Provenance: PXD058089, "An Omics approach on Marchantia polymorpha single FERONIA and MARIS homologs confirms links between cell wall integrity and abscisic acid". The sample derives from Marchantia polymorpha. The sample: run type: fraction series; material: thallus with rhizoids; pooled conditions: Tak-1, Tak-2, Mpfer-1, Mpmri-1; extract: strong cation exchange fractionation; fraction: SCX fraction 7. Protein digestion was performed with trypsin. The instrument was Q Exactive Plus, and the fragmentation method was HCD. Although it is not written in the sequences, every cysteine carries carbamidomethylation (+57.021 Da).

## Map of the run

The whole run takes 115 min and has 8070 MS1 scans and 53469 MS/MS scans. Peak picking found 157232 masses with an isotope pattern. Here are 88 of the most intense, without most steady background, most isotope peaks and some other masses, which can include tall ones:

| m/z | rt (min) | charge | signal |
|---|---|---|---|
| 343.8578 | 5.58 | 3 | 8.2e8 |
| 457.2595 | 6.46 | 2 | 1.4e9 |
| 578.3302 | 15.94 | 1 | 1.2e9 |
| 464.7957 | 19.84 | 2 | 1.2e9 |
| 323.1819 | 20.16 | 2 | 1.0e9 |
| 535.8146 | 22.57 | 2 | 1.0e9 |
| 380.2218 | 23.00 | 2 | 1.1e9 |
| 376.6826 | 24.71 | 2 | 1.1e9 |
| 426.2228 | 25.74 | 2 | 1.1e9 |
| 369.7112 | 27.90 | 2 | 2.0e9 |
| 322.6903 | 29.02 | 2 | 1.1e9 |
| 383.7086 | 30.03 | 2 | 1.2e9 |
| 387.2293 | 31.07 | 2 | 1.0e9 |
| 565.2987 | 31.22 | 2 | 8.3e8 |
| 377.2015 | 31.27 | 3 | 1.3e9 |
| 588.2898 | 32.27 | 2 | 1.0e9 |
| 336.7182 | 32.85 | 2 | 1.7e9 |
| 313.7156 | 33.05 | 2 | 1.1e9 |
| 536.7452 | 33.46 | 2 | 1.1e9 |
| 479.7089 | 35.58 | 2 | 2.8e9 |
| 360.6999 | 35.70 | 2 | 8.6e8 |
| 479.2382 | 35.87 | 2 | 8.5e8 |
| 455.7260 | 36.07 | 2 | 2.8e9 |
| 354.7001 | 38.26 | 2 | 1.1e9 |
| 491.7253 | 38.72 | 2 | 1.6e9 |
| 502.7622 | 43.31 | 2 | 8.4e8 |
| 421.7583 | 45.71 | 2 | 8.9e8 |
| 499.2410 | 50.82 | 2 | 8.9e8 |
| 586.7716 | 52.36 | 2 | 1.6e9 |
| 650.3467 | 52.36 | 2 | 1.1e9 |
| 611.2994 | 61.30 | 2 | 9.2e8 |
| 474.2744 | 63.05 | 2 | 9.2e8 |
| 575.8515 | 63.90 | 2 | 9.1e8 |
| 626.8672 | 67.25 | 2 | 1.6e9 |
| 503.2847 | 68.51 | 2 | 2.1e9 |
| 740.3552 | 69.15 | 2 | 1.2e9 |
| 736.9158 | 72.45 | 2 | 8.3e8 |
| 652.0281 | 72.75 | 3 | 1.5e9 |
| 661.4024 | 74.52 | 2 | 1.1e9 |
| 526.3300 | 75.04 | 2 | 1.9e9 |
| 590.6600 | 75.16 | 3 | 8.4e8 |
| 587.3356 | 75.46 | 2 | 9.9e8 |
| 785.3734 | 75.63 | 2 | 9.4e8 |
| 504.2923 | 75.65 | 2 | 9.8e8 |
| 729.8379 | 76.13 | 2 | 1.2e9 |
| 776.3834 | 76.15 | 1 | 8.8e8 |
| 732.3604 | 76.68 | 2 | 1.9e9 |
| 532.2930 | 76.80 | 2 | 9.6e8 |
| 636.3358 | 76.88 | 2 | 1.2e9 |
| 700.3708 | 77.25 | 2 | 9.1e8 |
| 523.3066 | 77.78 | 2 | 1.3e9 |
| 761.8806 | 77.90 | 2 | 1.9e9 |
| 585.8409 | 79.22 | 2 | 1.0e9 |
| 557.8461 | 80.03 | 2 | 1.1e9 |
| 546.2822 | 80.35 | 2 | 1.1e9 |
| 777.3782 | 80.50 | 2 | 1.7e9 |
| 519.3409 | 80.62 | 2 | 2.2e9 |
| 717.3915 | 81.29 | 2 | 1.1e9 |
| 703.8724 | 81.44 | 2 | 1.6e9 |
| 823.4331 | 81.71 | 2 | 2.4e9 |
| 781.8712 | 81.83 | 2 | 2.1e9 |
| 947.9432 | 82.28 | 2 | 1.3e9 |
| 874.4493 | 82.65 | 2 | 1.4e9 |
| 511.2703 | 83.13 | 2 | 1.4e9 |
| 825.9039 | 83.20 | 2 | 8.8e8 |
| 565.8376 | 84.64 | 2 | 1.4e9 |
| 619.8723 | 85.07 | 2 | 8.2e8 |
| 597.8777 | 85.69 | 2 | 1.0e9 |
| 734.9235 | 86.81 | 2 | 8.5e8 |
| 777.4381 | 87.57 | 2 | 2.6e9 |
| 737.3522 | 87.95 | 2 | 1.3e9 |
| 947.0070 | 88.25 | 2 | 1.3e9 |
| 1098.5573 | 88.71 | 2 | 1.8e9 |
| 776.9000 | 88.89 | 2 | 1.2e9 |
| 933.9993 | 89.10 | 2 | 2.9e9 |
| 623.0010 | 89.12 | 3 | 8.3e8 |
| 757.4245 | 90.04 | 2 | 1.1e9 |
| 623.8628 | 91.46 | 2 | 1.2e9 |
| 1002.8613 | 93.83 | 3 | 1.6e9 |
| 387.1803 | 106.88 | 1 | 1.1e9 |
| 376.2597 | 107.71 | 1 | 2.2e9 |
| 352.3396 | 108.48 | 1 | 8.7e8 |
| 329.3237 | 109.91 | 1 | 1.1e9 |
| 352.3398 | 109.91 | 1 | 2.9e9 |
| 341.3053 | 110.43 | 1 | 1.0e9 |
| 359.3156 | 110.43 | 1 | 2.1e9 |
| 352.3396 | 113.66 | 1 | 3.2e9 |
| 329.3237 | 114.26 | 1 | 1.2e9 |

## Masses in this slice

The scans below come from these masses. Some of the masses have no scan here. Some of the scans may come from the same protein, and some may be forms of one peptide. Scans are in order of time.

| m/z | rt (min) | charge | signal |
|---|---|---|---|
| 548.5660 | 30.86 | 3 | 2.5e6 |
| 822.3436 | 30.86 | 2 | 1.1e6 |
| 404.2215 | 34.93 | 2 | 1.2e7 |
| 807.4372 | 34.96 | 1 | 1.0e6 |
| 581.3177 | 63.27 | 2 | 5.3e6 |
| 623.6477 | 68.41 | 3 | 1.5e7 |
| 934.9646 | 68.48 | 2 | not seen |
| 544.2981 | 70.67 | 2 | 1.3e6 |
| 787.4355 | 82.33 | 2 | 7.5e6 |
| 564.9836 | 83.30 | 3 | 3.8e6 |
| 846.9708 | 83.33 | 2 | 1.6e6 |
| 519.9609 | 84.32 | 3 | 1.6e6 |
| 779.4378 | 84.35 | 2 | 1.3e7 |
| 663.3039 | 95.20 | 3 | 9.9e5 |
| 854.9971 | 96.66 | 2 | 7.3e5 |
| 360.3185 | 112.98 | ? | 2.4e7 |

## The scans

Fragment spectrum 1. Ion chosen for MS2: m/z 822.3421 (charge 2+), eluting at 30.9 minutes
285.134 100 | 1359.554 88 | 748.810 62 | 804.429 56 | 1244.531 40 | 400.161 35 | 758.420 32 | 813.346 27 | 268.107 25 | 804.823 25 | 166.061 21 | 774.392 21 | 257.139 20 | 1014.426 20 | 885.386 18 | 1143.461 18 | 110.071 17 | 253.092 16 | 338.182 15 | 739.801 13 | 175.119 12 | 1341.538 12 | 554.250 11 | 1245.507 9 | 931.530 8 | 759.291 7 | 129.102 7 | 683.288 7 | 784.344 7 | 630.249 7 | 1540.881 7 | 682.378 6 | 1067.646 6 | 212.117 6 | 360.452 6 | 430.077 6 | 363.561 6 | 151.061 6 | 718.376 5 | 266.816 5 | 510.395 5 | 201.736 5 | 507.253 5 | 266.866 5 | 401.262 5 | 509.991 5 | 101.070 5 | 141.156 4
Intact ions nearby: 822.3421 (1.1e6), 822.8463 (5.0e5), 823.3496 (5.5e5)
Identified fragments: 175.119 (y1), 338.182 (y2), 554.250 (y4), 683.288 (y5), 784.344 (y6), 885.386 (y7), 1014.426 (y8), 1143.461 (y9), 1244.531 (y10), 1359.554 (y11), 748.810 (y12++), 285.134 (b2), 400.161 (b3), 630.249 (b5), 759.291 (b6), 1341.538 (y11-H2O), 739.801 (y12-H2O++), 257.139 (a2), 813.346 (parent-H2O++), 253.092 (int HD), 110.071 (immonium H)
Top hit: FHDTEETTESEYR (0.99)

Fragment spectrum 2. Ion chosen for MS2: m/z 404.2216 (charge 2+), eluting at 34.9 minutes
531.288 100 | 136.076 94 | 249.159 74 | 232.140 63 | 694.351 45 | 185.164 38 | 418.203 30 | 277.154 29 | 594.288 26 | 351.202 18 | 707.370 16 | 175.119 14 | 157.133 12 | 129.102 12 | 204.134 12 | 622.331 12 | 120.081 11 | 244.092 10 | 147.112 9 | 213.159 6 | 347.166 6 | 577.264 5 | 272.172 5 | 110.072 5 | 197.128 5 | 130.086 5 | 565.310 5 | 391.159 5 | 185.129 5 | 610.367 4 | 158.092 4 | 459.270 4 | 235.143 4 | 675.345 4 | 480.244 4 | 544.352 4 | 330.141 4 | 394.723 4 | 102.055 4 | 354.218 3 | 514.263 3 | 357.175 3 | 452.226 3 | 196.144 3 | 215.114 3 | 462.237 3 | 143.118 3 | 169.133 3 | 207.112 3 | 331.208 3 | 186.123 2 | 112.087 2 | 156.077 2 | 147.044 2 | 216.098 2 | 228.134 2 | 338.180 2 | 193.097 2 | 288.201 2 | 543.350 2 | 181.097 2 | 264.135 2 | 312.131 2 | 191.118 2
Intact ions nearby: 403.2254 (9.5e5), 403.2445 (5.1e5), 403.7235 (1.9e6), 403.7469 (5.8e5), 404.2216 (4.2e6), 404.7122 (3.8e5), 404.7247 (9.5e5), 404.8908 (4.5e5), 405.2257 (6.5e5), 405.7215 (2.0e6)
Identified fragments: 175.119 (y1), 232.140 (y2), 347.166 (y3), 418.203 (y4), 531.288 (y5), 694.351 (y6), 277.154 (b2), 158.092 (y1-NH3), 215.114 (y2-NH3), 330.141 (y3-NH3), 514.263 (y5-NH3), 249.159 (a2), 157.133 (int LA-CO), 185.129 (int LA), 244.092 (int ADG), 357.175 (int LADG), 112.087 (immonium R-NH3), 136.076 (immonium Y)
Top hit: IYLADGR (0.99)

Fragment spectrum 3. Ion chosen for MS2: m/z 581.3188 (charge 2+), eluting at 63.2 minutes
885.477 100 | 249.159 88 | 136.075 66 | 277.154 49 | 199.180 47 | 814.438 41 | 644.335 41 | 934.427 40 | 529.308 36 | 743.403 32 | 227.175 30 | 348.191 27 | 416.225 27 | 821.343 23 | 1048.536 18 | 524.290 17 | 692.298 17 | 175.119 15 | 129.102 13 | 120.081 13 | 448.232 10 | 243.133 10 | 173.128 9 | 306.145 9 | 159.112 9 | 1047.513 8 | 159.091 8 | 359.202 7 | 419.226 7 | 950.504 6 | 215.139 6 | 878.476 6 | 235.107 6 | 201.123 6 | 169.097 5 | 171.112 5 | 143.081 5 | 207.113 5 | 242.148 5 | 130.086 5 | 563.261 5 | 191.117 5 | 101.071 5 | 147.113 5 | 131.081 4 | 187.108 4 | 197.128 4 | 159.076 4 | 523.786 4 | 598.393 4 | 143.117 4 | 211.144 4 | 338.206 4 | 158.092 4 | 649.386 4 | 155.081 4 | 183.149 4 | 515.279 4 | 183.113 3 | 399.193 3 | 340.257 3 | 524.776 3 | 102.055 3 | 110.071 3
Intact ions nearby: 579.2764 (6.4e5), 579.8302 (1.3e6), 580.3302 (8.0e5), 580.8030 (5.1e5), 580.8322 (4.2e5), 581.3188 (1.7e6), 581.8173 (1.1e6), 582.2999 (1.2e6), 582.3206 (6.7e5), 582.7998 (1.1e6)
Identified fragments: 175.119 (y1), 359.202 (y3), 416.225 (y4), 529.308 (y5), 644.335 (y6), 743.403 (y7), 814.438 (y8), 885.477 (y9), 1048.536 (y10), 524.776 (y10++), 277.154 (b2), 348.191 (b3), 419.226 (b4), 158.092 (y1-NH3), 249.159 (a2), 143.081 (int AA), 143.117 (int AV-CO), 155.081 (int GP), 171.112 (int AV), 207.113 (int YA-CO), 235.107 (int YA), 242.148 (int AAV), 306.145 (int YAA), 136.075 (immonium Y)
Top hit: LYAAVDLGPSR (0.99)

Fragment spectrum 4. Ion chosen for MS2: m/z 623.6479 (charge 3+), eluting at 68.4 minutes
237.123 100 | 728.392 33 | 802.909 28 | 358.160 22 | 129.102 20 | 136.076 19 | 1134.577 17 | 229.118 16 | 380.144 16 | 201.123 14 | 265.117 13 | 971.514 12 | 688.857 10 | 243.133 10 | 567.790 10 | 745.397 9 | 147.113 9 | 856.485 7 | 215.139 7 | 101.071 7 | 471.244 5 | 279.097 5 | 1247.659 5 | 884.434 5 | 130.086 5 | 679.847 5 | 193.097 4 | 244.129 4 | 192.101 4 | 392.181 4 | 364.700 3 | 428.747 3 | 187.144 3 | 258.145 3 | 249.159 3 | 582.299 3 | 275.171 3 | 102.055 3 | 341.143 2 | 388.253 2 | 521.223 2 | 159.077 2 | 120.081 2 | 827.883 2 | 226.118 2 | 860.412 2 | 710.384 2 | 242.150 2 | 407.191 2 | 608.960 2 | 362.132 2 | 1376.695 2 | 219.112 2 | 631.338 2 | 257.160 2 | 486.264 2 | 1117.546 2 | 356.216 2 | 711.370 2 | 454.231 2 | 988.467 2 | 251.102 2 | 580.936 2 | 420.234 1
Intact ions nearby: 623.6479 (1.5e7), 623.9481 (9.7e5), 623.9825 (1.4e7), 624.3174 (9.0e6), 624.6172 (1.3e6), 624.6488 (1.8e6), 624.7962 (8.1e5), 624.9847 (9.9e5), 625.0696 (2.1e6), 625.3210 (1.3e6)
Identified fragments: 147.113 (y1), 275.171 (y2), 388.253 (y3), 631.338 (y6), 728.392 (y7), 364.700 (y7++), 856.485 (y8), 428.747 (y8++), 971.514 (y9), 486.264 (y9++), 1134.577 (y10), 567.790 (y10++), 1247.659 (y11), 1376.695 (y12), 688.857 (y12++), 745.397 (y13++), 802.909 (y14++), 884.434 (y15++), 265.117 (b2), 380.144 (b3), 129.102 (y1-H2O), 130.086 (y1-NH3), 257.160 (y2-H2O), 258.145 (y2-NH3), 710.384 (y7-H2O), 711.370 (y7-NH3), 420.234 (y8-NH3++), 1117.546 (y10-NH3), 679.847 (y12-H2O++), 362.132 (b3-H2O), 237.123 (a2), 201.123 (int DL-CO), 215.139 (int LE-CO), 229.118 (int DL), 242.150 (int LQ), 243.133 (int LE), 244.129 (int DK), 251.102 (int YD-CO), 279.097 (int YD), 341.143 (int PGGE), 356.216 (int LEI), 358.160 (int DLE), 392.181 (int YDL), 407.191 (int YDK), 454.231 (int PGGEL), 471.244 (int DLEI), 521.223 (int YDLE), 101.071 (immonium Q), 102.055 (immonium E), 136.076 (immonium Y)
Top hit: TYDLEIYDKPGGELQK (0.99)

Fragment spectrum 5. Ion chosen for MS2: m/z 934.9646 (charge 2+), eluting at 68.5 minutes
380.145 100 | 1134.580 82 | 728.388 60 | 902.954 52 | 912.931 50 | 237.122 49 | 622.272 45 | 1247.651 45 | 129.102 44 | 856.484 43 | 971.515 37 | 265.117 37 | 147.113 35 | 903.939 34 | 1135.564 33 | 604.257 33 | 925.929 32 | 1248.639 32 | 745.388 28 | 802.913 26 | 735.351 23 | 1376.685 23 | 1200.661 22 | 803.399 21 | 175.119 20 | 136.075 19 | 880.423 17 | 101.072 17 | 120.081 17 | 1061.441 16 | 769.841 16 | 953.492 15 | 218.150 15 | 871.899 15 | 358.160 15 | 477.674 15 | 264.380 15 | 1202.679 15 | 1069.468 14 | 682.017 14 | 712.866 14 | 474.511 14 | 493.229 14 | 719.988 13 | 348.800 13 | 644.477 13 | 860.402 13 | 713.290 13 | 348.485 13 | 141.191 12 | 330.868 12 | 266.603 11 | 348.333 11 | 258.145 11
Same neutral mass as scan 4, at another charge and at about the same time. Recurring here: that scan's y7, y8, y9, y10, y11, y12, y13++ and y14++.
Identified fragments: 147.113 (y1), 728.388 (y7), 856.484 (y8), 971.515 (y9), 1134.580 (y10), 1247.651 (y11), 1376.685 (y12), 745.388 (y13++), 802.913 (y14++), 265.117 (b2), 380.145 (b3), 493.229 (b4), 622.272 (b5), 735.351 (b6), 129.102 (y1-H2O), 258.145 (y2-NH3), 953.492 (y9-H2O), 604.257 (b5-H2O), 880.423 (b7-H2O), 237.122 (a2), 358.160 (int DLE), 101.072 (immonium Q), 136.075 (immonium Y)
Top hit: TYDLEIYDKPGGELQK (0.99)

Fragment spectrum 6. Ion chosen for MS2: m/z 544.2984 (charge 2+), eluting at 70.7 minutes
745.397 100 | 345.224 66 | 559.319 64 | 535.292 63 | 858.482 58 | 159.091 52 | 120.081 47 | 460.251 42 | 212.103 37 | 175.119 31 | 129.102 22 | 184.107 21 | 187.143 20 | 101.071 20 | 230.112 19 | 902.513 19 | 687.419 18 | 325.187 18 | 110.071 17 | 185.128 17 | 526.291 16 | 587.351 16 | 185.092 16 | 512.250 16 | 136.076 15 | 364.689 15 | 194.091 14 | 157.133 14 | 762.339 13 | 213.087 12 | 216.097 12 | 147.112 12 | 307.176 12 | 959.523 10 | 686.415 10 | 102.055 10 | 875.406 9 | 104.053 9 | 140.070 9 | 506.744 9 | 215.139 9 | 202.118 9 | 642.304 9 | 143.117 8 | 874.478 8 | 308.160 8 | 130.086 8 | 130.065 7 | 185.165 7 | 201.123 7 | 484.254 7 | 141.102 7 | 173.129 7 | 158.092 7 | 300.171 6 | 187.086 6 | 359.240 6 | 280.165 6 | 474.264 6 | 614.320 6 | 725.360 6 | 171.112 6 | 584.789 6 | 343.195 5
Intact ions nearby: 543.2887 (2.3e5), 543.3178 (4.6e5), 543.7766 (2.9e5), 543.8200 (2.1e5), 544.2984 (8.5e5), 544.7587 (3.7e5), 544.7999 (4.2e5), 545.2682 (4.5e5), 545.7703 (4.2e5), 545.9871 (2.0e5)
Identified fragments: 175.119 (y1), 345.224 (y3), 460.251 (y4), 559.319 (y5), 280.165 (y5++), 745.397 (y6), 858.482 (y7), 959.523 (y8), 230.112 (b2), 343.195 (b3), 158.092 (y1-NH3), 364.689 (y6-NH3++), 212.103 (b2-H2O), 213.087 (b2-NH3), 325.187 (b3-H2O), 512.250 (b4-NH3), 725.360 (b6-H2O), 101.071 (a1), 202.118 (a2), 535.292 (parent-H2O++), 143.117 (int GI-CO), 171.112 (int GI), 187.143 (int TI-CO), 215.139 (int TI), 300.171 (int IW), 159.091 (immonium W)
Top hit: QTIWVDGIR (0.99)

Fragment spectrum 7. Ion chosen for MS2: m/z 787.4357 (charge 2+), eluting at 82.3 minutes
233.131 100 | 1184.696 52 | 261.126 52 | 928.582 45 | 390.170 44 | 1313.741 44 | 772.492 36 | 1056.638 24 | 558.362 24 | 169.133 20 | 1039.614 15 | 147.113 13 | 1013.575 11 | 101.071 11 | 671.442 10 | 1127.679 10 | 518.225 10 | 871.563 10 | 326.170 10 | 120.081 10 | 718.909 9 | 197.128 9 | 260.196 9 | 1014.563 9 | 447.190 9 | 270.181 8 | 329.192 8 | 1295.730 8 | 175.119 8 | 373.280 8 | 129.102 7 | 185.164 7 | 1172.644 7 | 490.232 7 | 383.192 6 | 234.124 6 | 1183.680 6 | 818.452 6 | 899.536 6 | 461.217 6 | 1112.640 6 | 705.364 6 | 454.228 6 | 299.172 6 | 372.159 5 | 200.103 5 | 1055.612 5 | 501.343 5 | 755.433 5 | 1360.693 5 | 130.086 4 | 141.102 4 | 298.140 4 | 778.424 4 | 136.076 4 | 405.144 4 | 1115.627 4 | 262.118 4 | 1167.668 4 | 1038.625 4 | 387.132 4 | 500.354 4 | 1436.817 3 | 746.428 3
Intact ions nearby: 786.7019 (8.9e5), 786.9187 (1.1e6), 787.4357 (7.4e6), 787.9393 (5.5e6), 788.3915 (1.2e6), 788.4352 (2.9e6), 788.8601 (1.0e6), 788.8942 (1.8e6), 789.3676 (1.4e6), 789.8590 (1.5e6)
Identified fragments: 147.113 (y1), 260.196 (y2), 373.280 (y3), 501.343 (y4), 558.362 (y5), 671.442 (y6), 772.492 (y7), 871.563 (y8), 928.582 (y9), 1056.638 (y10), 1127.679 (y11), 1184.696 (y12), 1313.741 (y13), 261.126 (b2), 390.170 (b3), 447.190 (b4), 518.225 (b5), 129.102 (y1-H2O), 130.086 (y1-NH3), 1038.625 (y10-H2O), 1039.614 (y10-NH3), 1167.668 (y12-NH3), 1295.730 (y13-H2O), 197.128 (b2-CH4SO), 326.170 (b3-CH4SO), 372.159 (b3-H2O), 383.192 (b4-CH4SO), 454.228 (b5-CH4SO), 233.131 (a2), 490.232 (a5), 755.433 (parent-CH4SO++), 778.424 (parent-H2O++), 200.103 (int AQ), 299.172 (int LGQ), 101.071 (immonium Q)
Top hit: M[Oxidation]IEGAQGVTLGQLLK (0.99)

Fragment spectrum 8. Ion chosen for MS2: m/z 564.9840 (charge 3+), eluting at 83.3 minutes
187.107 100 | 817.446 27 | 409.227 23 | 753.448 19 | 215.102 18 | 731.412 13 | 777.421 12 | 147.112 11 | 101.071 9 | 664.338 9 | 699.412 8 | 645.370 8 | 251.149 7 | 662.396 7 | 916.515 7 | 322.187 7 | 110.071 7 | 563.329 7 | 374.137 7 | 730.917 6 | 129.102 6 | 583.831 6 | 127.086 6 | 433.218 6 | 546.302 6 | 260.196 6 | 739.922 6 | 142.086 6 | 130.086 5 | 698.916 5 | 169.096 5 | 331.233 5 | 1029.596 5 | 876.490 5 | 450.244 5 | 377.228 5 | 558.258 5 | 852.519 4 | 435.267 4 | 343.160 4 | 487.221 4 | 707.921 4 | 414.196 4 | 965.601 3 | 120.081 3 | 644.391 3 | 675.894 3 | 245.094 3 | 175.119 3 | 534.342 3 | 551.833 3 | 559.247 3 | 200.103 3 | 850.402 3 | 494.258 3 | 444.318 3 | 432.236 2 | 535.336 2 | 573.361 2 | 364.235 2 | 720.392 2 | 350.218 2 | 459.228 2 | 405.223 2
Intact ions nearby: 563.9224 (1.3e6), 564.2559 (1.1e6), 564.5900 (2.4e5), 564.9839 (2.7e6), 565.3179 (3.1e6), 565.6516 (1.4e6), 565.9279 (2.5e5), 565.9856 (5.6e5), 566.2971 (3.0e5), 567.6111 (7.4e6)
Identified fragments: 147.112 (y1), 260.196 (y2), 331.233 (y3), 444.318 (y4), 573.361 (y5), 720.392 (y6), 817.446 (y7), 409.227 (y7++), 916.515 (y8), 1029.596 (y9), 583.831 (y10++), 675.894 (y12++), 739.922 (y13++), 215.102 (b2), 343.160 (b3), 414.196 (b4), 664.338 (b6), 777.421 (b7), 876.490 (b8), 129.102 (y1-H2O), 130.086 (y1-NH3), 753.448 (y7-CH4SO), 377.228 (y7-CH4SO++), 852.519 (y8-CH4SO), 450.244 (y8-NH3++), 965.601 (y9-CH4SO), 551.833 (y10-CH4SO++), 707.921 (y13-CH4SO++), 730.917 (y13-H2O++), 731.412 (y13-NH3++), 187.107 (a2), 200.103 (int QA), 245.094 (int PM[Oxidation]), 251.149 (int LH), 322.187 (int ALH), 350.218 (int HLV), 364.235 (int LHL), 374.137 (int PM[Oxidation]E), 435.267 (int ALHL), 487.221 (int PM[Oxidation]EI), 558.258 (int PM[Oxidation]EIA), 101.071 (immonium Q), 110.071 (immonium H)
Top hit: DVQALHLVPM[Oxidation]EIALK (0.99)

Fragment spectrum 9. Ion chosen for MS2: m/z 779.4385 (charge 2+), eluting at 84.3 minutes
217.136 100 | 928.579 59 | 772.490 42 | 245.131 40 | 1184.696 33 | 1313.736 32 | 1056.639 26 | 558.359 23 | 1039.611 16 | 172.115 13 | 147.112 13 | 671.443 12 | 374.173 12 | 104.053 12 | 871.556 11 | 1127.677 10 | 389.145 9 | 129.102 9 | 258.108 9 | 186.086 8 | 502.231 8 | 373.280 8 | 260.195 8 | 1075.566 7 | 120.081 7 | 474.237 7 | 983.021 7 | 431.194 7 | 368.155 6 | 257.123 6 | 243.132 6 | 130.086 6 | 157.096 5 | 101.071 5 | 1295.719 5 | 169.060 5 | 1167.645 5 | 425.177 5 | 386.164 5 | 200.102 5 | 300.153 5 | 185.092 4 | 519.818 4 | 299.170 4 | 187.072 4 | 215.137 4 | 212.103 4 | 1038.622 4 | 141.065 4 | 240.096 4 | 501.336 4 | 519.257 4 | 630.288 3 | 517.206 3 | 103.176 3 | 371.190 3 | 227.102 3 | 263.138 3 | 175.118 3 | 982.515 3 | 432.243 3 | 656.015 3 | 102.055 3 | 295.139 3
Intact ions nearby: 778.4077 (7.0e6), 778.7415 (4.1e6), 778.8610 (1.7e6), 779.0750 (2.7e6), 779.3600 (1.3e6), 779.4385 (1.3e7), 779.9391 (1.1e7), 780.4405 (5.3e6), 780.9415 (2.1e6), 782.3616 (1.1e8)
Compared with scan 7, this peptide measures about 15.99 Da lighter. Shared peaks include that scan's y6, y7, y8, y9, y10, y11, y12 and y13. Moved by the same mass: that scan's b2 to 245.131, b3 to 374.173, b4 to 431.194, b5 to 502.231.
Identified fragments: 147.112 (y1), 260.195 (y2), 373.280 (y3), 501.336 (y4), 558.359 (y5), 671.443 (y6), 772.490 (y7), 871.556 (y8), 928.579 (y9), 1056.639 (y10), 1127.677 (y11), 1184.696 (y12), 1313.736 (y13), 245.131 (b2), 374.173 (b3), 431.194 (b4), 502.231 (b5), 630.288 (b6), 129.102 (y1-H2O), 130.086 (y1-NH3), 1038.622 (y10-H2O), 1039.611 (y10-NH3), 519.818 (y10-H2O++), 1295.719 (y13-H2O), 217.136 (a2), 474.237 (a5), 157.096 (int GV), 169.060 (int EG-H2O), 186.086 (int QG), 187.072 (int EG), 200.102 (int AQ), 215.137 (int TL), 240.096 (int EGA-H2O), 243.132 (int IE), 257.123 (int GAQ), 258.108 (int EGA), 299.170 (int LGQ), 300.153 (int IEG), 371.190 (int IEGA), 386.164 (int EGAQ), 101.071 (immonium Q), 102.055 (immonium E), 104.053 (immonium M)
Top hit: MIEGAQGVTLGQLLK (0.99)

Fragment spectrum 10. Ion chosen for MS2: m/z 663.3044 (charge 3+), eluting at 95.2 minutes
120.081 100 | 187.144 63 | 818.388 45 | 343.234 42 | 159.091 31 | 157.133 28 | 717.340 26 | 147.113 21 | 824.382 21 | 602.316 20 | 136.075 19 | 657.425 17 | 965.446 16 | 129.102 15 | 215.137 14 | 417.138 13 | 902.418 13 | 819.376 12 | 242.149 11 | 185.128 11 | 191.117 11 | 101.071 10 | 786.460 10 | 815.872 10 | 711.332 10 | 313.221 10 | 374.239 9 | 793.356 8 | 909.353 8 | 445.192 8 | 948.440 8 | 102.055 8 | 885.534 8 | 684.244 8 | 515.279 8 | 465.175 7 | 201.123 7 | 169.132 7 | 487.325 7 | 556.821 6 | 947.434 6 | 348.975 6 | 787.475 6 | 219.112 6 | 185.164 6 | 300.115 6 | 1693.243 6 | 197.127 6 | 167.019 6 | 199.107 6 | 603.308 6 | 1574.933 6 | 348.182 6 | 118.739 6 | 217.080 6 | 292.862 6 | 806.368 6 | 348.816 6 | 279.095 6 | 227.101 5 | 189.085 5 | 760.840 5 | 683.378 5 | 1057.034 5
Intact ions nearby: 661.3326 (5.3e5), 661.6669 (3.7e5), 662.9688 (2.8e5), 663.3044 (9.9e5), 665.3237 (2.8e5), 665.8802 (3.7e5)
Identified fragments: 147.113 (y1), 343.234 (y3), 515.279 (y5), 602.316 (y6), 717.340 (y7), 818.388 (y8), 965.446 (y9), 215.137 (b2), 445.192 (b4), 909.353 (b7), 129.102 (y1-H2O), 947.434 (y9-H2O), 948.440 (y9-NH3), 197.127 (b2-H2O), 187.144 (a2), 189.085 (int TD-CO), 217.080 (int TD), 279.095 (int YD), 417.138 (int DDW), 465.175 (int DWY), 120.081 (immonium F), 136.075 (immonium Y), 159.091 (immonium W)
Top hit: TIDDWYDLFTDSGDPVK at M+1 (0.99)

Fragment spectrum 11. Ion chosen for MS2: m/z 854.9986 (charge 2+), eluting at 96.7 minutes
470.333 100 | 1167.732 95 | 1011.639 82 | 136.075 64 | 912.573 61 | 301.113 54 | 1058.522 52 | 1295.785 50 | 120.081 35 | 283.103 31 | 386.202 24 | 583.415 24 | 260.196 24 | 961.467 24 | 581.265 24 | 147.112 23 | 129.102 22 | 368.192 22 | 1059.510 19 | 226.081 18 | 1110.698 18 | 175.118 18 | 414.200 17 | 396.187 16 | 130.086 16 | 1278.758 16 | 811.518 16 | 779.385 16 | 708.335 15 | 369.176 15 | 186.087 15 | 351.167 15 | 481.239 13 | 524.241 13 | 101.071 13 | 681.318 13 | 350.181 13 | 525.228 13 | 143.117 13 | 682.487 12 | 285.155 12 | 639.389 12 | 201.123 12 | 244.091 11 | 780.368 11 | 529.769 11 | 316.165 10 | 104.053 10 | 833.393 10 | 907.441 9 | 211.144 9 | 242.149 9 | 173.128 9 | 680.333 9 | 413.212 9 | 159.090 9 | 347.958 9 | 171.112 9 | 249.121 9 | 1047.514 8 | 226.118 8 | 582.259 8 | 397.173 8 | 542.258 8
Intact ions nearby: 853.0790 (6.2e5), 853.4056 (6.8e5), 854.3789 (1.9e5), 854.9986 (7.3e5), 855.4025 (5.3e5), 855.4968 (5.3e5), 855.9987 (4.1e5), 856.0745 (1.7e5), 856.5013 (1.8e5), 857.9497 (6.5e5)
Identified fragments: 147.112 (y1), 260.196 (y2), 470.333 (y4), 583.415 (y5), 682.487 (y6), 811.518 (y7), 912.573 (y8), 1011.639 (y9), 1110.698 (y10), 1167.732 (y11), 1295.785 (y12), 244.091 (b2), 301.113 (b3), 414.200 (b4), 542.258 (b5), 129.102 (y1-H2O), 130.086 (y1-NH3), 1278.758 (y12-NH3), 639.389 (y12-H2O++), 226.081 (b2-H2O), 283.103 (b3-H2O), 396.187 (b4-H2O), 397.173 (b4-NH3), 524.241 (b5-H2O), 525.228 (b5-NH3), 581.265 (b6-H2O), 680.333 (b7-H2O), 681.318 (b7-NH3), 386.202 (a4), 143.117 (int GL-CO), 171.112 (int GL), 173.128 (int VT-CO), 186.087 (int QG), 201.123 (int VT), 211.144 (int LP), 242.149 (int LQ), 285.155 (int NGL), 413.212 (int NGLQ), 101.071 (immonium Q)
Top hit: ENGLQGVVTEVLPILK (0.99)

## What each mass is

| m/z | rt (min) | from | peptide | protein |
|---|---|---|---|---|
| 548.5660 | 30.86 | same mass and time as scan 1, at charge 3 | FHDTEETTESEYR | glycerophosphodiester phosphodiesterase (A0A176WKX4) |
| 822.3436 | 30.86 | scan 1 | FHDTEETTESEYR | glycerophosphodiester phosphodiesterase (A0A176WKX4) |
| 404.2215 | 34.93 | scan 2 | IYLADGR | Phospholipase D (A0A2R6W2A4) |
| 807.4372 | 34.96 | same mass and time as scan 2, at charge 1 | IYLADGR | Phospholipase D (A0A2R6W2A4) |
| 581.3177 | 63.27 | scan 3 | LYAAVDLGPSR | Phospholipase D (A0A2R6W2A4) |
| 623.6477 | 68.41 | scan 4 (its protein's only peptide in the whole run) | TYDLEIYDKPGGELQK | Uncharacterized protein (A0A176WS24) (rests on one peptide) |
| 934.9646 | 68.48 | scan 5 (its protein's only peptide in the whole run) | TYDLEIYDKPGGELQK | Uncharacterized protein (A0A176WS24) (rests on one peptide) |
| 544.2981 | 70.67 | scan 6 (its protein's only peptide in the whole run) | QTIWVDGIR | RING-type E3 ubiquitin transferase (A0A176VTN7) (rests on one peptide) |
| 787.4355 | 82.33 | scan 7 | M[Oxidation]IEGAQGVTLGQLLK | Phospholipase D (A0A2R6W2A4) |
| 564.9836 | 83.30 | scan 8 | DVQALHLVPM[Oxidation]EIALK | Phospholipase D (A0A2R6W2A4) |
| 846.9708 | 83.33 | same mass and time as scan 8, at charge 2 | DVQALHLVPM[Oxidation]EIALK | Phospholipase D (A0A2R6W2A4) |
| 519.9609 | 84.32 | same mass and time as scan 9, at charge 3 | MIEGAQGVTLGQLLK | Phospholipase D (A0A2R6W2A4) |
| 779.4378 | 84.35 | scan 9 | MIEGAQGVTLGQLLK | Phospholipase D (A0A2R6W2A4) |
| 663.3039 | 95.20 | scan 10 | TIDDWYDLFTDSGDPVK at M+1 | Phospholipase D (A0A2R6W2A4) |
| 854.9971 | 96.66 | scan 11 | ENGLQGVVTEVLPILK | glycerophosphodiester phosphodiesterase (A0A176WKX4) |
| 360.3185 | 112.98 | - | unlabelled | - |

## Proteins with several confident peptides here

- Scans 1 and 11: 2 peptides of glycerophosphodiester phosphodiesterase (AXG93_1913s1060, A0A176WKX4). These scans cover residues 307-319 and 388-403 of its 480 residues.
- Scans 2, 3, 7, 8, 9 and 10: 5 peptides of Phospholipase D (MARPO_0177s0006, A0A2R6W2A4). These scans cover residues 53-63, 124-140, 202-208, 250-264 and 543-557 of its 818 residues.